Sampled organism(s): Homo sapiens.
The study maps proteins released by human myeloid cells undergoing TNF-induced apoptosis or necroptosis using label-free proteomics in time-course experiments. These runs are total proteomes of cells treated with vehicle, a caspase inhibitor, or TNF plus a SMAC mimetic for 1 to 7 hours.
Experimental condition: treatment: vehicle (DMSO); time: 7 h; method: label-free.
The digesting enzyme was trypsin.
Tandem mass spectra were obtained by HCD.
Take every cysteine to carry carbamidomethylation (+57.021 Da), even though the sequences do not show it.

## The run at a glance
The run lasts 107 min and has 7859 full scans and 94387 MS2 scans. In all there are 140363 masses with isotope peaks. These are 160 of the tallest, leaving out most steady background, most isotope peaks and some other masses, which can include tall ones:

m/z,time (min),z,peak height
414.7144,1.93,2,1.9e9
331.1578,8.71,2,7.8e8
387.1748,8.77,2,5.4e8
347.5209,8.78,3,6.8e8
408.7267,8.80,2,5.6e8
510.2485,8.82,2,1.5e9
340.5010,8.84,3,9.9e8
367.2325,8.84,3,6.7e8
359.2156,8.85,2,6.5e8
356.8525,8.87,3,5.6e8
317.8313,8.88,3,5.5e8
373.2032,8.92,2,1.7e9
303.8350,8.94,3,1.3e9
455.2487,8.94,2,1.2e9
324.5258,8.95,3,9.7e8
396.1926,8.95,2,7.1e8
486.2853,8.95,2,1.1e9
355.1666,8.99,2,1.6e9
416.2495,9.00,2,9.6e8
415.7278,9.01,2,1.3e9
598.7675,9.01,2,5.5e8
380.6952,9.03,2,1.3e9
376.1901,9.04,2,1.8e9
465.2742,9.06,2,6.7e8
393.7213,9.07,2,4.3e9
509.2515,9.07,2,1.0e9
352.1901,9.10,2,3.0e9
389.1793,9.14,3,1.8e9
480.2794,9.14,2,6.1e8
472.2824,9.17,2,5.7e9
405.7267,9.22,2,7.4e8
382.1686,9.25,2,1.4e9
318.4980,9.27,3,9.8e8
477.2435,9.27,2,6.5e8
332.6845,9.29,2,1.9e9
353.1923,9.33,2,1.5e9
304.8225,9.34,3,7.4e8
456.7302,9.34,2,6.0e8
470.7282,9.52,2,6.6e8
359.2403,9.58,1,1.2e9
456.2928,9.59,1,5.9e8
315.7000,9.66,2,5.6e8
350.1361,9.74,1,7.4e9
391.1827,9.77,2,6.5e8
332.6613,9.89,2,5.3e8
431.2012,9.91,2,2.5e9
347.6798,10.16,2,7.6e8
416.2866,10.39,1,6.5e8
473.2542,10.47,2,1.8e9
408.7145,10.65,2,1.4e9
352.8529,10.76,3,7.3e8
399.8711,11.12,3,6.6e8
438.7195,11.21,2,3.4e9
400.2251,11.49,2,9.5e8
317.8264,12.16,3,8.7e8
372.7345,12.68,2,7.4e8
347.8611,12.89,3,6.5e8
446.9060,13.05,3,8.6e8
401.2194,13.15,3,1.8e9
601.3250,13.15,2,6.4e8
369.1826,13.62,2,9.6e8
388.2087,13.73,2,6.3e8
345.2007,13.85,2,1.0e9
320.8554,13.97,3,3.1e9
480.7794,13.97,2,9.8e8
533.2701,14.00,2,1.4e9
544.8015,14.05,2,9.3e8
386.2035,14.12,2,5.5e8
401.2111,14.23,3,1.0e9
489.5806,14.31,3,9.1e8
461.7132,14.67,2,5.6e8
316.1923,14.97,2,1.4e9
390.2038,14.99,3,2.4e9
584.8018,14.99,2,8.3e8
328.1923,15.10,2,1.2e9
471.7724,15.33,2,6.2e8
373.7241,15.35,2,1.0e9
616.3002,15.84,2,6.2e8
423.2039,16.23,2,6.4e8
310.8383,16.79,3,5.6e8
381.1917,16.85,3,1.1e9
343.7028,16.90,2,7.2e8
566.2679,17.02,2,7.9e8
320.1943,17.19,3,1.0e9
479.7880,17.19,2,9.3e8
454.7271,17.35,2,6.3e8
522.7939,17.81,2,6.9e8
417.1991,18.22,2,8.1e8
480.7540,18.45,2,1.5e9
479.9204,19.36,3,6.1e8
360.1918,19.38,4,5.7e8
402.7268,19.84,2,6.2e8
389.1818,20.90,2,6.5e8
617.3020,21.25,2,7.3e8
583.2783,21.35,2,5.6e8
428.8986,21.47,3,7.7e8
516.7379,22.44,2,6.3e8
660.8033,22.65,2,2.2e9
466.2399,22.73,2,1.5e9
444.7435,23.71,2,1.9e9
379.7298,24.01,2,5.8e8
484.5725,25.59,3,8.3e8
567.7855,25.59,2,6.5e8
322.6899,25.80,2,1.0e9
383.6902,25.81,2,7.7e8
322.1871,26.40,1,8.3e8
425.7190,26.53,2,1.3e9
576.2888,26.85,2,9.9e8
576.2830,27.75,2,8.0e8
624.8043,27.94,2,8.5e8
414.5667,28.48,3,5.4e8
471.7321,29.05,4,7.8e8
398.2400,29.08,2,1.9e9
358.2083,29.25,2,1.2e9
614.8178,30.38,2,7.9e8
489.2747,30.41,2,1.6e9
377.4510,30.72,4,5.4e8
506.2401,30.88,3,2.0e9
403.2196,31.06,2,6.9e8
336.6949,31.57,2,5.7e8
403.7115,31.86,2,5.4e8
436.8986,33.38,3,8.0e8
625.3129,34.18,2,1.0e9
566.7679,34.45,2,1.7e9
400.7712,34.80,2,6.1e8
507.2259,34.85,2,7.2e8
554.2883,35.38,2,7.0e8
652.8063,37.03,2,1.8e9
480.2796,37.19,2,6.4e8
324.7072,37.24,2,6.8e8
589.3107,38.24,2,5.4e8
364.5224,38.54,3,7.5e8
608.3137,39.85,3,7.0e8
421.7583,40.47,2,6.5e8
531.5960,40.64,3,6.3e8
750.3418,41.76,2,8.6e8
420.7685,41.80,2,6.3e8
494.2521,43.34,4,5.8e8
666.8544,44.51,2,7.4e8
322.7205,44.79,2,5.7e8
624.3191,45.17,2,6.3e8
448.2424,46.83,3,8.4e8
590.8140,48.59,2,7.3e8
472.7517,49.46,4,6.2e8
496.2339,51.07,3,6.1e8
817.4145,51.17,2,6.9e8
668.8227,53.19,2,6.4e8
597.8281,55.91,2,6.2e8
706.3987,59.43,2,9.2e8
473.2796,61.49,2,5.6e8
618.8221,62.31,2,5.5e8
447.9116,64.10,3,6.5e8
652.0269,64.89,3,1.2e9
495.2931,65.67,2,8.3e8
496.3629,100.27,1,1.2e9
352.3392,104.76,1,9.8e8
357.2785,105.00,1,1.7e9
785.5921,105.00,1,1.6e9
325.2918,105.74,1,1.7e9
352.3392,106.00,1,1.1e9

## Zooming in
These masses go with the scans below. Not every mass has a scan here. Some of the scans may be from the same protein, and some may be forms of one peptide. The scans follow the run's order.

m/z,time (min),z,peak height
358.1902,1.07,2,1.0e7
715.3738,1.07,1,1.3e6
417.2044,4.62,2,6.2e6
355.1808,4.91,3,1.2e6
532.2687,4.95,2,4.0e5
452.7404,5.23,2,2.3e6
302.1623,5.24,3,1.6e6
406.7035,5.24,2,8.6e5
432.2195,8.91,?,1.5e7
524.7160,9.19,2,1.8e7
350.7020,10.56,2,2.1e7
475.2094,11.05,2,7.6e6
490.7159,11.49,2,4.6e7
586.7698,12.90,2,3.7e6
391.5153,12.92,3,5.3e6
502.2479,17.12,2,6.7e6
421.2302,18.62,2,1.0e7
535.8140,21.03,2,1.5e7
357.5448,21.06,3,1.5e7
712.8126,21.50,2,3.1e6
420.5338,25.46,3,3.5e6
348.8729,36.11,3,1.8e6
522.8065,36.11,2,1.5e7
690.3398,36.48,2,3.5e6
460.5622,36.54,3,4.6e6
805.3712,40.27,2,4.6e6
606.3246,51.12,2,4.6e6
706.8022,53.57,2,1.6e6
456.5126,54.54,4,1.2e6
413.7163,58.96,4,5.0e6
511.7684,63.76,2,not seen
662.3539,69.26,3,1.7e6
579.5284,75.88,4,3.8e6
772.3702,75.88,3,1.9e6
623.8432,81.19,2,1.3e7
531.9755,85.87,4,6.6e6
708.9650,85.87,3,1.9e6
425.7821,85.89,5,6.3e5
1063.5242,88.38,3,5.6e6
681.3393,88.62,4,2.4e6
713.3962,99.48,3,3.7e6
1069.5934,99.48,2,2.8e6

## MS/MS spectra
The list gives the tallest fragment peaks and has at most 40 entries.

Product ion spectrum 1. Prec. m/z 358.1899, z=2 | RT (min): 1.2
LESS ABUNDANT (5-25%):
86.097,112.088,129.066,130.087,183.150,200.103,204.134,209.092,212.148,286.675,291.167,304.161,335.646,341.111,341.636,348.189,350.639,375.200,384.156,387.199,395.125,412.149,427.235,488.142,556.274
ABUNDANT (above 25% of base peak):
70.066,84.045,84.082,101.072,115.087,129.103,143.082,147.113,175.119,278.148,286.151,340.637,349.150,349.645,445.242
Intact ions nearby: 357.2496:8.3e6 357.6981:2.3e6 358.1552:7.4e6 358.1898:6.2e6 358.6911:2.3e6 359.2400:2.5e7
Candidates:
1. AAQPGSGK	99%
Source protein: Lupus La protein (SSB, P05455)
Peaks accounted for: y1 (147.11), y2 (204.13), y3 (291.17), y4 (348.19), y5 (445.24), b2 (143.08), y1-H2O (129.10), y1-NH3 (130.09), y5-H2O (427.24), y6-NH3 (556.27), y6-H2O++ (278.15), a2 (115.09), imm P (70.07), imm Q-NH3 (84.05), imm K-NH3 (84.08), imm Q (101.07)

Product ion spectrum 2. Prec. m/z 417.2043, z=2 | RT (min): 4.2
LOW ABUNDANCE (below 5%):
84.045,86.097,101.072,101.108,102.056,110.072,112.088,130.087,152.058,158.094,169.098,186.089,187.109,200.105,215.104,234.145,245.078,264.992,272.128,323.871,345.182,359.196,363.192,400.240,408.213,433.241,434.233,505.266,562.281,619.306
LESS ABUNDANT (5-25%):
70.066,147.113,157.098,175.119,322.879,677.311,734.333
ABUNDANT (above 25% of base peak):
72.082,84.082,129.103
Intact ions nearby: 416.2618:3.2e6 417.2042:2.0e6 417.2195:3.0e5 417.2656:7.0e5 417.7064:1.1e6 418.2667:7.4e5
Candidates:
1. VDNAASEK	98%
Source protein: Cleavage stimulation factor subunit 2 (CSTF2, P33240) (or a close relative)
Peaks accounted for: y1 (147.11), y3 (363.19), y5 (505.27), y6 (619.31), y7 (734.33), b2 (215.10), y1-H2O (129.10), y1-NH3 (130.09), y3-H2O (345.18), a2 (187.11), int. NA-CO (158.09), int. NA (186.09), imm V (72.08), imm E-H2O (84.05), imm K-NH3 (84.08), imm K (101.11), imm E (102.06)

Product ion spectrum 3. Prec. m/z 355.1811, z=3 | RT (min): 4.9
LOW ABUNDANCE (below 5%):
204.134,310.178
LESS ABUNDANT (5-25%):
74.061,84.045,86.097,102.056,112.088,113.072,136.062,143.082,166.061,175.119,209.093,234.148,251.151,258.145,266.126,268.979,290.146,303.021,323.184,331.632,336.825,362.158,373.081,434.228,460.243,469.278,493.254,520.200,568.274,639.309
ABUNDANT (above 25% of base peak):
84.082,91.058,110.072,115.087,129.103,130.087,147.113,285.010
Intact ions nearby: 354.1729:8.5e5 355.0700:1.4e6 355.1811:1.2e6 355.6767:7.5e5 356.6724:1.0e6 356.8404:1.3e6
Candidates:
1. HQNIHTGEK	99%
Source protein: Zinc finger protein 658 (ZNF658, Q5TYW1) (or a close relative)
Peaks accounted for: y1 (147.11), y1++ (74.06), y4 (434.23), b2 (266.13), b4 (493.25), y1-H2O (129.10), y1-NH3 (130.09), y2-H2O (258.15), b3-H2O (362.16), imm E-H2O (84.05), imm K-NH3 (84.08), imm L/I (86.10), imm E (102.06), imm H (110.07)

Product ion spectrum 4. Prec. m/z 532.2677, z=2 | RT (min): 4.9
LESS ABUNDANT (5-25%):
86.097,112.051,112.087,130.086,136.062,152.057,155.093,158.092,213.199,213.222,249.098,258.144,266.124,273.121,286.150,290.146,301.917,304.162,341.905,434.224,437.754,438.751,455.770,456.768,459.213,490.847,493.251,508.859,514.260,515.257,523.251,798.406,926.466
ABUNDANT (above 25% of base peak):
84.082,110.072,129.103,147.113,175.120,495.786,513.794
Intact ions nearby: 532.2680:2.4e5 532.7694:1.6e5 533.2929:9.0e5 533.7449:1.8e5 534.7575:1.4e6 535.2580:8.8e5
Same neutral mass as scan 3, at another charge and at about the same time. The peaks in common include scan 3's b2, b4, y1 and y4.
Candidates:
1. HQNIHTGEK	99%
Source protein: Zinc finger protein 658 (ZNF658, Q5TYW1) (or a close relative)
Peaks accounted for: y1 (147.11), y4 (434.22), y7 (798.41), y8 (926.47), b2 (266.12), b4 (493.25), b8++ (459.21), y1-H2O (129.10), y1-NH3 (130.09), y2-H2O (258.14), b2-NH3 (249.10), imm K-NH3 (84.08), imm L/I (86.10), imm H (110.07)

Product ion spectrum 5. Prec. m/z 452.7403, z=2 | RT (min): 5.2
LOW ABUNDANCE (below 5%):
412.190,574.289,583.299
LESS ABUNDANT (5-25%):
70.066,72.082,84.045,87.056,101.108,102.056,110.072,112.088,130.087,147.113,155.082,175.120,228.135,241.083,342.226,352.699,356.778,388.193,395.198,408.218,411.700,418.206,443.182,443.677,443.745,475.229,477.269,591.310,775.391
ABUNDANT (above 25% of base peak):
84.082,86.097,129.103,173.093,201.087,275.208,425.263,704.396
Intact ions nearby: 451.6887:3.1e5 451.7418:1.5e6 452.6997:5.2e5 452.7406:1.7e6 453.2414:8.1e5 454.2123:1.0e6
Candidates:
1. AELNSDKK	99%
Source protein: AP-1 complex subunit beta-1 (AP1B1, Q10567)
Peaks accounted for: y1 (147.11), y2 (275.21), y4 (477.27), y5 (591.31), y6 (704.40), y6++ (352.70), b2 (201.09), y1-H2O (129.10), y1-NH3 (130.09), y5-NH3 (574.29), y7-H2O++ (408.22), a2 (173.09), int. LN (228.14), imm E-H2O (84.05), imm K-NH3 (84.08), imm L/I (86.10), imm N (87.06), imm K (101.11), imm E (102.06)

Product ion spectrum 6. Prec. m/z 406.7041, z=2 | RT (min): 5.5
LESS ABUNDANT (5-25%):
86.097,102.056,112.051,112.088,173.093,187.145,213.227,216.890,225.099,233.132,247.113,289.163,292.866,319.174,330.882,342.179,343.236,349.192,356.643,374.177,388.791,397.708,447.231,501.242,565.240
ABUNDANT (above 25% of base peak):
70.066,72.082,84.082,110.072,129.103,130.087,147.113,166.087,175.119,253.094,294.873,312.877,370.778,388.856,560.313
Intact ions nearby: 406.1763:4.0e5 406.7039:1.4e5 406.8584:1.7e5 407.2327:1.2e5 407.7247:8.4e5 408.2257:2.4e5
Candidates:
1. DHLQSGR	98%
Source protein: ATP-dependent RNA helicase DDX50 (DDX50, Q9BQ39)
Peaks accounted for: y1 (175.12), y3 (319.17), y4 (447.23), y5 (560.31), y6++ (349.19), b2 (253.09), a2 (225.10), imm L/I (86.10), imm H (110.07), imm R-NH3 (112.09)

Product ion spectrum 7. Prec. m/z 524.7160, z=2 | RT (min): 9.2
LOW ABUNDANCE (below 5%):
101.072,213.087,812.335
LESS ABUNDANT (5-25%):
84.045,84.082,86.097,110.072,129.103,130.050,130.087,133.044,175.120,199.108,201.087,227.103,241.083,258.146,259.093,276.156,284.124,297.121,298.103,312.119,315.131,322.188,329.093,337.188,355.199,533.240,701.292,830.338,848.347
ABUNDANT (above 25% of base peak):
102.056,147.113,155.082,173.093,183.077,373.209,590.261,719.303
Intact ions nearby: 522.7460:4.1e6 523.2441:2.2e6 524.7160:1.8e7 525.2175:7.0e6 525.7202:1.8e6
Candidates:
1. EAEEGCPEK	99%
Source protein: 17S U2 SnRNP complex component HTATSF1 (HTATSF1, O43719)
Peaks accounted for: y1 (147.11), y2 (276.16), y3 (373.21), y4 (533.24), y5 (590.26), y6 (719.30), y7 (848.35), b2 (201.09), y1-H2O (129.10), y1-NH3 (130.09), y2-H2O (258.15), y3-H2O (355.20), y6-H2O (701.29), y7-H2O (830.34), b2-H2O (183.08), b3-H2O (312.12), a1 (102.06), a2 (173.09), int. PE-CO (199.11), int. PE (227.10), int. EE-H2O (241.08), int. EE (259.09), imm E-H2O (84.05), imm K-NH3 (84.08), imm C(cam) (133.04)

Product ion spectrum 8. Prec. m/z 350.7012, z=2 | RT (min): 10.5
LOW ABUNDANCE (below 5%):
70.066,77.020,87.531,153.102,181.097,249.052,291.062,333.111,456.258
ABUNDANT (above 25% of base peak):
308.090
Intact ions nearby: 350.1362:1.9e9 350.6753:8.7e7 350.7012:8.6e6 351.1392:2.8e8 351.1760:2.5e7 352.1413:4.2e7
Candidates: no peptide assigned

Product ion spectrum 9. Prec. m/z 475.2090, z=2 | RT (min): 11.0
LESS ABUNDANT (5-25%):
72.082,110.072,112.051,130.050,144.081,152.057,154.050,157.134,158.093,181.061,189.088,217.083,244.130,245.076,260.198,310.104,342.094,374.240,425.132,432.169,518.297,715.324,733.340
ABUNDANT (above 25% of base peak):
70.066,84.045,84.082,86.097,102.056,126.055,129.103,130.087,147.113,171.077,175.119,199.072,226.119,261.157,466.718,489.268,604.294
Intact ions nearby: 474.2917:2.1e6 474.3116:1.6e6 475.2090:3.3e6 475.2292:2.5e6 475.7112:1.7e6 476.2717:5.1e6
Candidates:
1. ESEDDLNK	99%
Source protein: 17S U2 SnRNP complex component HTATSF1 (HTATSF1, O43719)
Peaks accounted for: y1 (147.11), y2 (261.16), y3 (374.24), y4 (489.27), y5 (604.29), y6 (733.34), b2 (217.08), y1-H2O (129.10), y1-NH3 (130.09), y2-NH3 (244.13), y6-H2O (715.32), b2-H2O (199.07), a1 (102.06), a2 (189.09), int. ED (245.08), imm E-H2O (84.05), imm K-NH3 (84.08), imm L/I (86.10)

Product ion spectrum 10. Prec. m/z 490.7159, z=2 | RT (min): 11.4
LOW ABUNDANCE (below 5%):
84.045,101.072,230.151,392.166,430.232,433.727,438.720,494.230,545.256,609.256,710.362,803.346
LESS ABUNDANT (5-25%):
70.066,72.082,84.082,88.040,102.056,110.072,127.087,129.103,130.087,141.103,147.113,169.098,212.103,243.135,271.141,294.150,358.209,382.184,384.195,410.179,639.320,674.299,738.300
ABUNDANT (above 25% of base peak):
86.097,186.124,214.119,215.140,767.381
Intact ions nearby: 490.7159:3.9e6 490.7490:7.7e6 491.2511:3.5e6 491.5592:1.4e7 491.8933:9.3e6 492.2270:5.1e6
Candidates:
1. LEEDAEM(ox)K	99%
Source protein: Lupus La protein (SSB, P05455)
Peaks accounted for: y1 (147.11), y2 (294.15), y4 (494.23), y5 (609.26), y6 (738.30), b2 (243.14), y1-H2O (129.10), y1-NH3 (130.09), y2-CH4SO (230.15), y4-CH4SO (430.23), y5-CH4SO (545.26), y6-CH4SO (674.30), y7-CH4SO (803.35), a2 (215.14), imm E-H2O (84.05), imm K-NH3 (84.08), imm L/I (86.10), imm D (88.04), imm E (102.06)

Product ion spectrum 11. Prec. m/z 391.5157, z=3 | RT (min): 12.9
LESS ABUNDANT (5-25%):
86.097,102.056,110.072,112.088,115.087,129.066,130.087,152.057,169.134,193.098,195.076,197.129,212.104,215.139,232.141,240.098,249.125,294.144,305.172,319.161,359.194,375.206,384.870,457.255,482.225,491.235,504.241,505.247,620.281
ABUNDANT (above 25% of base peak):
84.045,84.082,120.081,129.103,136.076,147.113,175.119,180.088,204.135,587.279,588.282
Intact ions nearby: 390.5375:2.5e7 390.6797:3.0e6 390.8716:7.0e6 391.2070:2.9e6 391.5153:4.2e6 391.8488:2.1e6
Candidates:
1. GYRQDAYDGK	99%
Source protein: HLA class I histocompatibility antigen, A alpha chain (HLA-A, P04439)
Peaks accounted for: y1 (147.11), y2 (204.14), y3 (319.16), y4 (482.23), b4 (505.25), b5 (620.28), y1-H2O (129.10), y1-NH3 (130.09), a2 (193.10), imm Q-NH3 (84.05), imm K-NH3 (84.08), imm R-NH3 (112.09), imm Y (136.08)

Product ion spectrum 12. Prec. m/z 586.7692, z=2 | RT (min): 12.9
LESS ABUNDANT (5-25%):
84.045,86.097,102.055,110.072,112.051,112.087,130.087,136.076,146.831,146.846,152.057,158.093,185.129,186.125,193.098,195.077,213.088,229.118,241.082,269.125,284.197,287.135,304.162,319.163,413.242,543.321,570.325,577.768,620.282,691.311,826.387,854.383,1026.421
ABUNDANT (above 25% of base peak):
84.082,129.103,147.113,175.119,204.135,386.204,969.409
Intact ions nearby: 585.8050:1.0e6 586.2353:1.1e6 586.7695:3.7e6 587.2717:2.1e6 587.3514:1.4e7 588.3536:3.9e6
Same neutral mass as scan 11, at another charge and at about the same time. Recurring here: that scan's b5, y1, y2 and y3.
Candidates:
1. GYRQDAYDGK	99%
Source protein: HLA class I histocompatibility antigen, A alpha chain (HLA-A, P04439)
Peaks accounted for: y1 (147.11), y2 (204.14), y3 (319.16), b5 (620.28), b6 (691.31), b7 (854.38), b8 (969.41), b9 (1026.42), y1-H2O (129.10), y1-NH3 (130.09), y2-H2O (186.13), a2 (193.10), a7 (826.39), precursor-H2O++ (577.77), imm Q-NH3 (84.05), imm K-NH3 (84.08), imm R-NH3 (112.09), imm Y (136.08)

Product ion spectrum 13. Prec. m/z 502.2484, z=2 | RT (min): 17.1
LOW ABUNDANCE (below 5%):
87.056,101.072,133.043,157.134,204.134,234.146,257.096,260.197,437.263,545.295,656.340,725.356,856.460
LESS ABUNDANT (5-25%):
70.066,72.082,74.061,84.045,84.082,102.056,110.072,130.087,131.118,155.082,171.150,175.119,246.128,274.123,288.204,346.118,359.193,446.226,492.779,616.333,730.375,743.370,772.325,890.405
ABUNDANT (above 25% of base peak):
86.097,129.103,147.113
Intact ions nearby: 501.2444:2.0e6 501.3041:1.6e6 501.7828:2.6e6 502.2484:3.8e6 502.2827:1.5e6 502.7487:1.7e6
Candidates:
1. ICNAVSPDK	99%
Source protein: Bifunctional methylenetetrahydrofolate dehydrogenase/cyclohydrolase, mitochondrial (MTHFD2, P13995)
Peaks accounted for: y1 (147.11), y3 (359.19), y4 (446.23), y5 (545.30), y6 (616.33), y7 (730.38), y8 (890.41), b2 (274.12), y1-H2O (129.10), y1-NH3 (130.09), a2 (246.13), int. CNA (346.12), imm P (70.07), imm V (72.08), imm K-NH3 (84.08), imm L/I (86.10), imm N (87.06), imm C(cam) (133.04)

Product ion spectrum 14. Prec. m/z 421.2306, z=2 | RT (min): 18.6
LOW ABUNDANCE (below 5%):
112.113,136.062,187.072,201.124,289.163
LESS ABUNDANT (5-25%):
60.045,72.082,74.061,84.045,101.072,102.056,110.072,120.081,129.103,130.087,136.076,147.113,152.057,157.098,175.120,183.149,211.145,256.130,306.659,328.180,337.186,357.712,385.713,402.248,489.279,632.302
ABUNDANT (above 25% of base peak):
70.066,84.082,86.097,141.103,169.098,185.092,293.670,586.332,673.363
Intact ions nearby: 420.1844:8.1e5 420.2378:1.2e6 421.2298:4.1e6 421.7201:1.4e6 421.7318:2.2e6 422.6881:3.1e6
Candidates:
1. APSPSINR	99%
Source protein: Rab5 GDP/GTP exchange factor (RABGEF1, Q9UJ41)
Peaks accounted for: y1 (175.12), y2 (289.16), y3 (402.25), y4 (489.28), y5 (586.33), y5++ (293.67), y6 (673.36), y6++ (337.19), y7++ (385.71), b2 (169.10), b3 (256.13), y6-H2O++ (328.18), a2 (141.10), int. PS-CO (157.10), int. PS (185.09), int. SI (201.12), imm S (60.05), imm P (70.07), imm L/I (86.10)

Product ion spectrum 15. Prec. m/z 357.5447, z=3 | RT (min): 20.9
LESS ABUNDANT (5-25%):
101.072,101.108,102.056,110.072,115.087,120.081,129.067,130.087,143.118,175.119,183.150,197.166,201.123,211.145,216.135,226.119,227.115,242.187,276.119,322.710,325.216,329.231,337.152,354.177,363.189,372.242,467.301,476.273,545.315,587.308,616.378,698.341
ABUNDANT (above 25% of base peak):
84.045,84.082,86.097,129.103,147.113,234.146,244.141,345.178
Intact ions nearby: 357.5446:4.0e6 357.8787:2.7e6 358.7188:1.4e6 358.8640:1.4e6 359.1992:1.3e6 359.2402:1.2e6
Candidates:
1. KIPQQLESK	99%
Source protein: Eukaryotic translation initiation factor 5B (EIF5B, O60841)
Peaks accounted for: y1 (147.11), y2 (234.15), y3 (363.19), y4 (476.27), b2 (242.19), b4 (467.30), y1-H2O (129.10), y1-NH3 (130.09), y2-H2O (216.14), y3-H2O (345.18), y5-NH3 (587.31), a1 (101.11), int. PQQ (354.18), imm E-H2O (84.05), imm K-NH3 (84.08), imm L/I (86.10), imm Q (101.07), imm E (102.06)

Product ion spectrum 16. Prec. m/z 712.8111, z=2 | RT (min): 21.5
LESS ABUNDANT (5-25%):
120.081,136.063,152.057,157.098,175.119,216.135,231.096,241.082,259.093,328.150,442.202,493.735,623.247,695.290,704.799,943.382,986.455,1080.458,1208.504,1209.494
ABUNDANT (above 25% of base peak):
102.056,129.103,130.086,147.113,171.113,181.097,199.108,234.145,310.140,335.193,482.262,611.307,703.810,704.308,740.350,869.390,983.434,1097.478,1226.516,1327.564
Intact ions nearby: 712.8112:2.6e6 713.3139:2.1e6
Candidates:
1. PTENNEEEFTSK	99%
Source protein: Eukaryotic translation initiation factor 5B (EIF5B, O60841)
Peaks accounted for: y1 (147.11), y2 (234.15), y3 (335.19), y4 (482.26), y5 (611.31), y6 (740.35), y7 (869.39), y8 (983.43), y9 (1097.48), y10 (1226.52), y11 (1327.56), b2 (199.11), b3 (328.15), y1-H2O (129.10), y1-NH3 (130.09), y2-H2O (216.14), y9-NH3 (1080.46), y10-H2O (1208.50), y10-NH3 (1209.49), b2-H2O (181.10), b3-H2O (310.14), a2 (171.11), precursor-H2O++ (703.81), precursor-NH3++ (704.31), int. TE (231.10), int. EE-H2O (241.08), int. EE (259.09), imm E (102.06), imm F (120.08)

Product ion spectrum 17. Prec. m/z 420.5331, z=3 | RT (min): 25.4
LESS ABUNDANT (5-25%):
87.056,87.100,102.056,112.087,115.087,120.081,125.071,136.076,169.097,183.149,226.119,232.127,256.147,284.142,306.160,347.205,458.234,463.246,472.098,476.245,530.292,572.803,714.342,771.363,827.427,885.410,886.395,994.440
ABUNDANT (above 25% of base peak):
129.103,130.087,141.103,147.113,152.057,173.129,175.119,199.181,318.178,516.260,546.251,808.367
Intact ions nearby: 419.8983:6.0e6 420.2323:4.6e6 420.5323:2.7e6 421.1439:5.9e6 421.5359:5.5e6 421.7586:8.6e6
Candidates:
1. APPWTEDCRK	99%
Source protein: Acid ceramidase (ASAH1, Q13510)
Peaks accounted for: y1 (147.11), y3 (463.25), y3++ (232.13), y6 (808.37), y7 (994.44), y8++ (546.25), b2 (169.10), y1-H2O (129.10), y1-NH3 (130.09), a2 (141.10), imm E (102.06), imm R-NH3 (112.09)

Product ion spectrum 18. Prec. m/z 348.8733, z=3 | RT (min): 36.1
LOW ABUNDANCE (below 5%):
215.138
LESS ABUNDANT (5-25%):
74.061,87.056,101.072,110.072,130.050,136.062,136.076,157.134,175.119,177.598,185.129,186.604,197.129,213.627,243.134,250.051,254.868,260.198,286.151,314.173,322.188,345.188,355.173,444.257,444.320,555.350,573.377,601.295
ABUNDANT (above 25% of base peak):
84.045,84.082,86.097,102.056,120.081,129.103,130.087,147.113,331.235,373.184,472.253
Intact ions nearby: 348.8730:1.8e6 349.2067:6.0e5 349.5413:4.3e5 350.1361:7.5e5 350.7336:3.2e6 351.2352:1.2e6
Candidates:
1. RESVELALK	99%
Source protein: 17S U2 SnRNP complex component HTATSF1 (HTATSF1, O43719)
Peaks accounted for: y1 (147.11), y1++ (74.06), y2 (260.20), y3 (331.24), y4 (444.32), b2 (286.15), b3 (373.18), b4 (472.25), b5 (601.30), y1-H2O (129.10), y1-NH3 (130.09), y5-H2O (555.35), b3-H2O (355.17), a3 (345.19), a4 (444.26), int. LA-CO (157.13), int. LA (185.13), int. EL-CO (215.14), int. EL (243.13), int. ELA (314.17), imm E-H2O (84.05), imm K-NH3 (84.08), imm L/I (86.10), imm E (102.06)

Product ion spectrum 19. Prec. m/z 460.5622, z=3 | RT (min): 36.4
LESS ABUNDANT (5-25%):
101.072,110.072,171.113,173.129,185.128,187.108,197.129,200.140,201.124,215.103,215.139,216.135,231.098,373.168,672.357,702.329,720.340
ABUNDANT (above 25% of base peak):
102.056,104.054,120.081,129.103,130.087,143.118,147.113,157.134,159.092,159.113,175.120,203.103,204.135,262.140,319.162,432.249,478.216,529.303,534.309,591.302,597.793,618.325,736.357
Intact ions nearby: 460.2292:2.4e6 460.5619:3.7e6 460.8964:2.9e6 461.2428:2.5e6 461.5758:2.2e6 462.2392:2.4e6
Candidates:
1. SKAELMEISEDK	99%
Source protein: Lupus La protein (SSB, P05455)
Peaks accounted for: y1 (147.11), y2 (262.14), y4 (478.22), y5 (591.30), y6 (720.34), b2 (216.14), b5 (529.30), y1-H2O (129.10), y1-NH3 (130.09), y4-NH3++ (231.10), y6-H2O (702.33), imm E (102.06), imm M (104.05)

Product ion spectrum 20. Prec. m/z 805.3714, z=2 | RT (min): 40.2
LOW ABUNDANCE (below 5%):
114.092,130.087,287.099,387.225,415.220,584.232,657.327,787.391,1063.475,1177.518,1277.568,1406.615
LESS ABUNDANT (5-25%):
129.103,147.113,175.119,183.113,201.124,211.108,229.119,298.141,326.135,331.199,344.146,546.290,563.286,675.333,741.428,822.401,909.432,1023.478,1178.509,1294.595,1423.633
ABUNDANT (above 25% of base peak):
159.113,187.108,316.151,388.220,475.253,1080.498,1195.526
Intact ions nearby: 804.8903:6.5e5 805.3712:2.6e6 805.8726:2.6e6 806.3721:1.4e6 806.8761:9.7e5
Candidates:
1. SVEVDGNSFEASGPSK	99%
Source protein: Interleukin enhancer-binding factor 3 (ILF3, Q12906)
Peaks accounted for: y1 (147.11), y3 (331.20), y4 (388.22), y5 (475.25), y6 (546.29), y7 (675.33), y8 (822.40), y9 (909.43), y10 (1023.48), y11 (1080.50), y12 (1195.53), y13 (1294.60), y14 (1423.63), b2 (187.11), b3 (316.15), b4 (415.22), y1-H2O (129.10), y1-NH3 (130.09), y7-H2O (657.33), y11-NH3 (1063.48), y12-H2O (1177.52), y12-NH3 (1178.51), y13-NH3 (1277.57), y14-NH3 (1406.62), b3-H2O (298.14), a2 (159.11), a4 (387.23), int. VE-CO (201.12), int. VE-H2O (211.11), int. VE (229.12), int. DGN (287.10), int. EVD-H2O (326.14), int. EVD (344.15)

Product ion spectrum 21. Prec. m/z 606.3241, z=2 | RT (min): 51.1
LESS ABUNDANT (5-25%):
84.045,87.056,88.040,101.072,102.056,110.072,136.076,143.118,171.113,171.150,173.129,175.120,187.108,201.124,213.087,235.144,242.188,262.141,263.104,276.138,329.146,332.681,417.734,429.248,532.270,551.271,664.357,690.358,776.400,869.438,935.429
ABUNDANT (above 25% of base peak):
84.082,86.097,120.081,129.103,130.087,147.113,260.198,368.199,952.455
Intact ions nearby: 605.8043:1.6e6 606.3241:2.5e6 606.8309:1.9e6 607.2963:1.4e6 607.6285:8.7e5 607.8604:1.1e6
Candidates:
1. RQLYEFDIK	90%
Source protein: N-acetylglucosamine-6-sulfatase (GNS, P15586)
Peaks accounted for: y1 (147.11), y2 (260.20), b5 (690.36), b7 (952.46), y1-H2O (129.10), y1-NH3 (130.09), y2-H2O (242.19), b7-NH3 (935.43), int. FD (263.10), imm E-H2O (84.05), imm K-NH3 (84.08), imm L/I (86.10), imm D (88.04), imm Q (101.07), imm E (102.06), imm F (120.08), imm Y (136.08)

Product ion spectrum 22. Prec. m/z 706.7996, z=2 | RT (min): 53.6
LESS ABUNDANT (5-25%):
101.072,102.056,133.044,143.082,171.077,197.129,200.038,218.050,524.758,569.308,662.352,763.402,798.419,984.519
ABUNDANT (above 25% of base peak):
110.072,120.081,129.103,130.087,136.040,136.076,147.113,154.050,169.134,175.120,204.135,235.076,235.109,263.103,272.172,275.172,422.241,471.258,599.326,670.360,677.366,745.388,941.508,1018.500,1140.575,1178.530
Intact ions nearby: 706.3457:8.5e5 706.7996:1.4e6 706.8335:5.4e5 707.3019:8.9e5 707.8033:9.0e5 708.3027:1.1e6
Candidates:
1. SM(ox)CGYQTFFAGK	99%
Source protein: N-acetylglucosamine-6-sulfatase (GNS, P15586)
Peaks accounted for: y1 (147.11), y2 (204.14), y3 (275.17), y4 (422.24), y5 (569.31), y6 (670.36), y7 (798.42), y9 (1018.50), y10 (1178.53), b2 (235.08), y1-H2O (129.10), y1-NH3 (130.09), b2-CH4SO (171.08), imm Q (101.07), imm F (120.08), imm C(cam) (133.04), imm Y (136.08)

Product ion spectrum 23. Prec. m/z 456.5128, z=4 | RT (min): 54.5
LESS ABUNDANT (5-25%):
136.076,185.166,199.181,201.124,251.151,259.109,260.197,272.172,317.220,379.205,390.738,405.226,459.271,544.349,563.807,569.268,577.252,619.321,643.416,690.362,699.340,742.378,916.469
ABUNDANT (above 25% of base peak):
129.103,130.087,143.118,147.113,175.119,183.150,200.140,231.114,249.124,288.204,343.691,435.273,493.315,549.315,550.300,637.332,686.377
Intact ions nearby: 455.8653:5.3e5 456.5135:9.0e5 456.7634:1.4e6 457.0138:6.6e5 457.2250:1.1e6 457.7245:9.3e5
Candidates:
1. KDEIGHILHHVNIGLK	90%
Source protein: Activating signal cointegrator 1 complex subunit 3 (ASCC3, Q8N3C0)
Peaks accounted for: y1 (147.11), y2 (260.20), y3 (317.22), y5 (544.35), y6 (643.42), y7++ (390.74), y8++ (459.27), y1-H2O (129.10), y1-NH3 (130.09)

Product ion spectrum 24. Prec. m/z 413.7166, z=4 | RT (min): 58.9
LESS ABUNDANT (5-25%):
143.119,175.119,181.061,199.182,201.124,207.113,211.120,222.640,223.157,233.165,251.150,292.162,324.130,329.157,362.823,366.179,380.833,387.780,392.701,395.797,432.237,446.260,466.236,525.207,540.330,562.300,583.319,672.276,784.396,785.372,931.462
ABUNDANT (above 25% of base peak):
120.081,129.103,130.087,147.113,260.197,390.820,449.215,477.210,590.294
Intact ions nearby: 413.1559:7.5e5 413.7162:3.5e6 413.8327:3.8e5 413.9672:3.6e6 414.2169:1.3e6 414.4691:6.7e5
Candidates:
1. EDLHILFSNHGEIK	99%
Source protein: Lupus La protein (SSB, P05455)
Peaks accounted for: y1 (147.11), y2 (260.20), y4 (446.26), y5 (583.32), y5++ (292.16), y7 (784.40), y7++ (392.70), y8 (931.46), y8++ (466.24), y11+++ (432.24), y1-H2O (129.10), y1-NH3 (130.09), b4-H2O (477.21), b5-H2O (590.29), int. LH-CO (223.16), int. LH (251.15), int. HGE (324.13), int. DLH (366.18), imm F (120.08)

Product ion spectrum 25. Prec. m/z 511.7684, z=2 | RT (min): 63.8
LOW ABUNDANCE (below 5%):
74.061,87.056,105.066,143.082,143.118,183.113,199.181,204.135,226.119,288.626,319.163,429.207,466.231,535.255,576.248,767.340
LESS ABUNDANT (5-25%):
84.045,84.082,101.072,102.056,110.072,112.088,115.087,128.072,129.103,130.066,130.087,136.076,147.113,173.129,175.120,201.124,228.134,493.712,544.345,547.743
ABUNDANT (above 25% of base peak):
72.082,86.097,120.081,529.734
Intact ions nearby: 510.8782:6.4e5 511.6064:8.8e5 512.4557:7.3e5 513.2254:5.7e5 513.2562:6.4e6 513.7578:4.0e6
Candidates:
1. LNFILCDK	90%
Source protein: Checkpoint protein HUS1 (HUS1, O60921)
Peaks accounted for: y1 (147.11), y4 (535.26), b2 (228.13), y1-H2O (129.10), y1-NH3 (130.09), imm K-NH3 (84.08), imm L/I (86.10), imm N (87.06), imm F (120.08)

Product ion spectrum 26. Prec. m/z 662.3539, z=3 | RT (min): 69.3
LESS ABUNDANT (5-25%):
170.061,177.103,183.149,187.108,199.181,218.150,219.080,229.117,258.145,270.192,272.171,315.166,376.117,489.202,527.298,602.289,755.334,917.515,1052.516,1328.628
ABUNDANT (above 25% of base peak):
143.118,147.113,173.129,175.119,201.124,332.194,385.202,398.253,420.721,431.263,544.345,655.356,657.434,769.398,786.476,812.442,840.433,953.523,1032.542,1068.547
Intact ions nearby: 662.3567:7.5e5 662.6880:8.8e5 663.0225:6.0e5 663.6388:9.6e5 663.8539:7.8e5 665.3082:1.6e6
Candidates:
1. RLQEQNAIDMEIIVNAK	99%
Source protein: UTP--glucose-1-phosphate uridylyltransferase (UGP2, Q16851)
Peaks accounted for: y1 (147.11), y2 (218.15), y3 (332.19), y4 (431.26), y5 (544.35), y6 (657.43), y7 (786.48), y8 (917.52), y9 (1032.54), b2 (270.19), b3 (398.25), b4 (527.30), b5 (655.36), b6 (769.40), b6++ (385.20), b7 (840.43), b7++ (420.72), b8 (953.52), b9 (1068.55), b11 (1328.63), y2-NH3 (201.12), y3-NH3 (315.17), a7 (812.44), int. ID (229.12), int. DME (376.12), int. IDME (489.20)

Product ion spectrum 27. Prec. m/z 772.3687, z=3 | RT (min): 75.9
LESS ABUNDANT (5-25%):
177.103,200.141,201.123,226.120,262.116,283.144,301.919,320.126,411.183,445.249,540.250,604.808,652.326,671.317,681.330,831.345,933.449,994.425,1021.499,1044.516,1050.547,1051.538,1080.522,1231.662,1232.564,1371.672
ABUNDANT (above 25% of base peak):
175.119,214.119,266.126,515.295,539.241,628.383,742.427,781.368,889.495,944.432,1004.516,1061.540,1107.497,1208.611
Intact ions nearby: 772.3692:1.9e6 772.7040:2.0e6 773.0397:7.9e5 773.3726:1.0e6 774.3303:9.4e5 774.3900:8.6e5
Candidates:
1. ICHQIEYYFGDFNLPRDK	99%
Source protein: Lupus La protein (SSB, P05455)
Peaks accounted for: y4 (515.30), y5 (628.38), y6 (742.43), y7 (889.50), y7++ (445.25), y8 (1004.52), y9 (1061.54), y10 (1208.61), y10++ (604.81), y11 (1371.67), y16++ (1021.50), y16+++ (681.33), b3 (411.18), b4 (539.24), b5 (652.33), b6 (781.37), b7 (944.43), b8 (1107.50), y9-NH3 (1044.52), int. HQ (266.13), int. FGD (320.13)

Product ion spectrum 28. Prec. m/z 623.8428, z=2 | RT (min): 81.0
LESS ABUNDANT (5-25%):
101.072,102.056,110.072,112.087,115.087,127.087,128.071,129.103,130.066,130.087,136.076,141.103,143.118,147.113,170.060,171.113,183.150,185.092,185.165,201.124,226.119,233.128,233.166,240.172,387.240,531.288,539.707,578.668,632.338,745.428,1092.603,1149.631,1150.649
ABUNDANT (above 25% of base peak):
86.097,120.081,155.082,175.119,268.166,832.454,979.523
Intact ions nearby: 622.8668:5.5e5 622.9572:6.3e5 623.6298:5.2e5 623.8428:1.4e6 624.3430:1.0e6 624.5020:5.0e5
Candidates:
1. PGLFSLTLNER	99%
Source protein: Acid ceramidase (ASAH1, Q13510)
Peaks accounted for: y1 (175.12), y4 (531.29), y5 (632.34), y6 (745.43), y7 (832.45), y8 (979.52), y9 (1092.60), y10 (1149.63), b2 (155.08), b3 (268.17), a2 (127.09), a3 (240.17), int. GL-CO (143.12), int. GL (171.11), int. SL (201.12), imm L/I (86.10), imm E (102.06), imm R-NH3 (112.09), imm F (120.08)

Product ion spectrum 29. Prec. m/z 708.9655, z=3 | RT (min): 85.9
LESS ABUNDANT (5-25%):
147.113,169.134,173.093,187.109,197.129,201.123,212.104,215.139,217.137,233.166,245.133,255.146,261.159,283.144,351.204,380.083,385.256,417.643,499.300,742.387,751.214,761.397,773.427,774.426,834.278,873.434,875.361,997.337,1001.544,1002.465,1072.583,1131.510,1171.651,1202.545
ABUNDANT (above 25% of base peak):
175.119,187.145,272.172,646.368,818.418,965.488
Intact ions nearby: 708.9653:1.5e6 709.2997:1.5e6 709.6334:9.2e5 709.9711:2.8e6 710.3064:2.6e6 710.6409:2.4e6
Candidates:
1. ICHQIEYYFGDFNLPR, carrying an iron(III) ion in place of three protons (+52.911 Da) at an undetermined site	90%
Source protein: Lupus La protein (SSB, P05455)
Peaks accounted for: y1 (175.12), y2 (272.17), y3 (385.26), y4 (499.30), y5 (646.37), y6 (761.40), y7 (818.42), y8 (965.49), b6 (834.28), b6++ (417.64), b7 (997.34), y2-NH3 (255.15)

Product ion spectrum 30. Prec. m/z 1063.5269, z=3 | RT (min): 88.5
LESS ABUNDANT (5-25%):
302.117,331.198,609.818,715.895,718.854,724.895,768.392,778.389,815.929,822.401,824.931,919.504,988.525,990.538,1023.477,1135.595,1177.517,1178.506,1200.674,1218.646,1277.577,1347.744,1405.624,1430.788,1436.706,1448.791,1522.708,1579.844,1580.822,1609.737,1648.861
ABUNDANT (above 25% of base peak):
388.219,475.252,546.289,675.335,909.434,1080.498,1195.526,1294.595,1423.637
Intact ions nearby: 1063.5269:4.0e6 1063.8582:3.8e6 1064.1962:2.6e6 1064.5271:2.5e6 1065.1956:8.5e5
Against scan 20, this peptide measures about 1578.83 Da heavier. The peaks in common include that scan's y7, y8, y9, y10, y11, y12, y13 and y14.
Candidates:
1. LVSQTGPVHAPIFTMSVEVDGNSFEASGPSK	99%
Source protein: Interleukin enhancer-binding factor 3 (ILF3, Q12906)
Peaks accounted for: y3 (331.20), y4 (388.22), y5 (475.25), y6 (546.29), y7 (675.34), y8 (822.40), y9 (909.43), y10 (1023.48), y11 (1080.50), y12 (1195.53), y13 (1294.60), y14 (1423.64), y15 (1522.71), y16 (1609.74), b9 (919.50), b10 (990.54), b12 (1200.67), b13 (1347.74), b14 (1448.79), b14++ (724.90), b15 (1579.84), y12-H2O (1177.52), y12-NH3 (1178.51), y13-NH3 (1277.58), y14-H2O (1405.62), b14-H2O (1430.79), b14-H2O++ (715.90), b16-H2O (1648.86), b16-H2O++ (824.93), b19-H2O++ (988.53)

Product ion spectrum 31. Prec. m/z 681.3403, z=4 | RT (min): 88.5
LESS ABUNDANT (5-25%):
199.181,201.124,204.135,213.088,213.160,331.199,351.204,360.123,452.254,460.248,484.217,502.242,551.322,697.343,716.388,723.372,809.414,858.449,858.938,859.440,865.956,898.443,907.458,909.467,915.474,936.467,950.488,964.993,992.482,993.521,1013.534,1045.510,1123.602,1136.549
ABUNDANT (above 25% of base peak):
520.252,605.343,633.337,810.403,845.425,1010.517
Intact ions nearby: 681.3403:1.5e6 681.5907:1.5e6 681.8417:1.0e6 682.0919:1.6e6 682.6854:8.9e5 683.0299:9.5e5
Candidates:
1. RFESIPDM(ox)LELDHLTVSGDVTFGK	99%
Source protein: UTP--glucose-1-phosphate uridylyltransferase (UGP2, Q16851)
Peaks accounted for: y2 (204.14), y3 (351.20), y4 (452.25), y5 (551.32), y7 (723.37), y8 (810.40), y9 (909.47), y10 (1010.52), y11 (1123.60), y15++ (809.41), y16++ (865.96), y19++ (1045.51), y19+++ (697.34), b4 (520.25), b5 (633.34), b7 (845.43), b4-H2O (502.24), b15-H2O++ (898.44), a5 (605.34), int. SI (201.12), int. PD (213.09), int. PDM(ox) (360.12)

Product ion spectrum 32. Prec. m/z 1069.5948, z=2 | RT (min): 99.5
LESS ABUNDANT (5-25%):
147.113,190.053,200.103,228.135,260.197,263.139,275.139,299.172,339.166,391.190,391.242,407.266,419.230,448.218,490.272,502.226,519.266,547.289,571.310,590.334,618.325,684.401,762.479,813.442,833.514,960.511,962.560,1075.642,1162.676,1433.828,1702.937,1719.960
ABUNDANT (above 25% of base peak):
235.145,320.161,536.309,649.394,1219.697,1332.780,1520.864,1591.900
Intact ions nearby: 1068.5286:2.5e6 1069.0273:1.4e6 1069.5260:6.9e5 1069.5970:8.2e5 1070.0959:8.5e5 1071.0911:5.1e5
Candidates:
1. GVYVQASTLGSLEALLEFLK	99%
Source protein: Eukaryotic translation initiation factor 5B (EIF5B, O60841)
Peaks accounted for: y1 (147.11), y2 (260.20), y3 (407.27), y4 (536.31), y5 (649.39), y6 (762.48), y7 (833.51), y8 (962.56), y9 (1075.64), y10 (1162.68), y11 (1219.70), y12 (1332.78), y13 (1433.83), y14 (1520.86), y15 (1591.90), y16 (1719.96), b3 (320.16), b4 (419.23), b5 (547.29), b6 (618.33), y16-NH3 (1702.94), a6 (590.33), int. QA (200.10), int. VQ (228.14), int. VY-CO (235.15), int. VY (263.14), int. VQA (299.17)

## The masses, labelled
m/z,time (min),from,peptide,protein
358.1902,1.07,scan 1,AAQPGSGK,SSB
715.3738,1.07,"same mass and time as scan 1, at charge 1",AAQPGSGK,SSB
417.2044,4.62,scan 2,VDNAASEK,CSTF2 (or a close relative)
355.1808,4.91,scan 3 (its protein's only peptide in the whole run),HQNIHTGEK,ZNF658 (or a close relative) (rests on one peptide)
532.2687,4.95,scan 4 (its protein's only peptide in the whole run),HQNIHTGEK,ZNF658 (or a close relative) (rests on one peptide)
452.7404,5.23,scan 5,AELNSDKK,AP1B1
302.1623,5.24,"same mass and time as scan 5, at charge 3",AELNSDKK,AP1B1
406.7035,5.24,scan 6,DHLQSGR,DDX50
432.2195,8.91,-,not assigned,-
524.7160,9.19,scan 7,EAEEGCPEK,HTATSF1
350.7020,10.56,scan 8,not assigned,-
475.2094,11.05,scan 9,ESEDDLNK,HTATSF1
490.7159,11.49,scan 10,LEEDAEM(ox)K,SSB
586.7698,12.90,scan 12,GYRQDAYDGK,HLA-A
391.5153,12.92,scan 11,GYRQDAYDGK,HLA-A
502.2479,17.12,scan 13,ICNAVSPDK,MTHFD2
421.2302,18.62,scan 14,APSPSINR,RABGEF1
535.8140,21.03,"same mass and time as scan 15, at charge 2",KIPQQLESK,EIF5B
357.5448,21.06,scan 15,KIPQQLESK,EIF5B
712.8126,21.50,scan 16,PTENNEEEFTSK,EIF5B
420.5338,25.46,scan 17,APPWTEDCRK,ASAH1
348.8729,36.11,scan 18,RESVELALK,HTATSF1
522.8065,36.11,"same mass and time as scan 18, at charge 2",RESVELALK,HTATSF1
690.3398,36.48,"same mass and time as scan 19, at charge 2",SKAELMEISEDK,SSB
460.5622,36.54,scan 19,SKAELMEISEDK,SSB
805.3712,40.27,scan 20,SVEVDGNSFEASGPSK,ILF3
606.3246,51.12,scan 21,RQLYEFDIK,GNS
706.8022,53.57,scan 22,SM(ox)CGYQTFFAGK,GNS
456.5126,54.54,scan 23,KDEIGHILHHVNIGLK,ASCC3
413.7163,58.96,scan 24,EDLHILFSNHGEIK,SSB
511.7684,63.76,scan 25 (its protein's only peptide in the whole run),LNFILCDK,HUS1 (rests on one peptide)
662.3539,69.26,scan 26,RLQEQNAIDMEIIVNAK,UGP2
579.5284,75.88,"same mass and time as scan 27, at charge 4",ICHQIEYYFGDFNLPRDK,SSB
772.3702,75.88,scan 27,ICHQIEYYFGDFNLPRDK,SSB
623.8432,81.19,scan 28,PGLFSLTLNER,ASAH1
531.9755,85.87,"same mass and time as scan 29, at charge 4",ICHQIEYYFGDFNLPR + an iron(III) ion in place of three protons (+52.911 Da) (site open),SSB
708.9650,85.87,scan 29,"ICHQIEYYFGDFNLPR and an iron(III) ion in place of three protons (+52.911 Da), position not fixed by the fragments",SSB
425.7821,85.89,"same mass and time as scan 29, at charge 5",ICHQIEYYFGDFNLPR with an iron(III) ion in place of three protons (+52.911 Da); the site is not settled,SSB
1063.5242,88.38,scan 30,LVSQTGPVHAPIFTMSVEVDGNSFEASGPSK,ILF3
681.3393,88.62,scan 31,RFESIPDM(ox)LELDHLTVSGDVTFGK,UGP2
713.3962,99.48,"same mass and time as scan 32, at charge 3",GVYVQASTLGSLEALLEFLK,EIF5B
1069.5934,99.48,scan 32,GVYVQASTLGSLEALLEFLK,EIF5B

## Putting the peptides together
- Scans 1, 10, 19, 24, 27 and 29: 6 peptides of Lupus La protein (SSB, P05455). These scans cover residues 17-34, 75-86, 217-224, 247-260 and 345-352 of its 408 residues.
- Scans 7, 9 and 18: 3 peptides of 17S U2 SnRNP complex component HTATSF1 (HTATSF1, O43719). These scans cover residues 191-199, 457-465 and 520-527 of its 755 residues.
- Scans 15, 16 and 32: 3 peptides of Eukaryotic translation initiation factor 5B (EIF5B, O60841). These scans cover residues 83-94, 453-461 and 980-999 of its 1220 residues.
- Scans 17 and 28: 2 peptides of Acid ceramidase (ASAH1, Q13510). These scans cover residues 24-33 and 216-226 of its 395 residues.
- Scans 20 and 30: 2 peptides of Interleukin enhancer-binding factor 3 (ILF3, Q12906). These scans cover residues 420-450 of its 894 residues.
- Scans 21 and 22: 2 peptides of N-acetylglucosamine-6-sulfatase (GNS, P15586). These scans cover residues 138-149 and 341-349 of its 552 residues.
- Scans 26 and 31: 2 peptides of UTP--glucose-1-phosphate uridylyltransferase (UGP2, Q16851). These scans cover residues 341-357 and 445-468 of its 508 residues.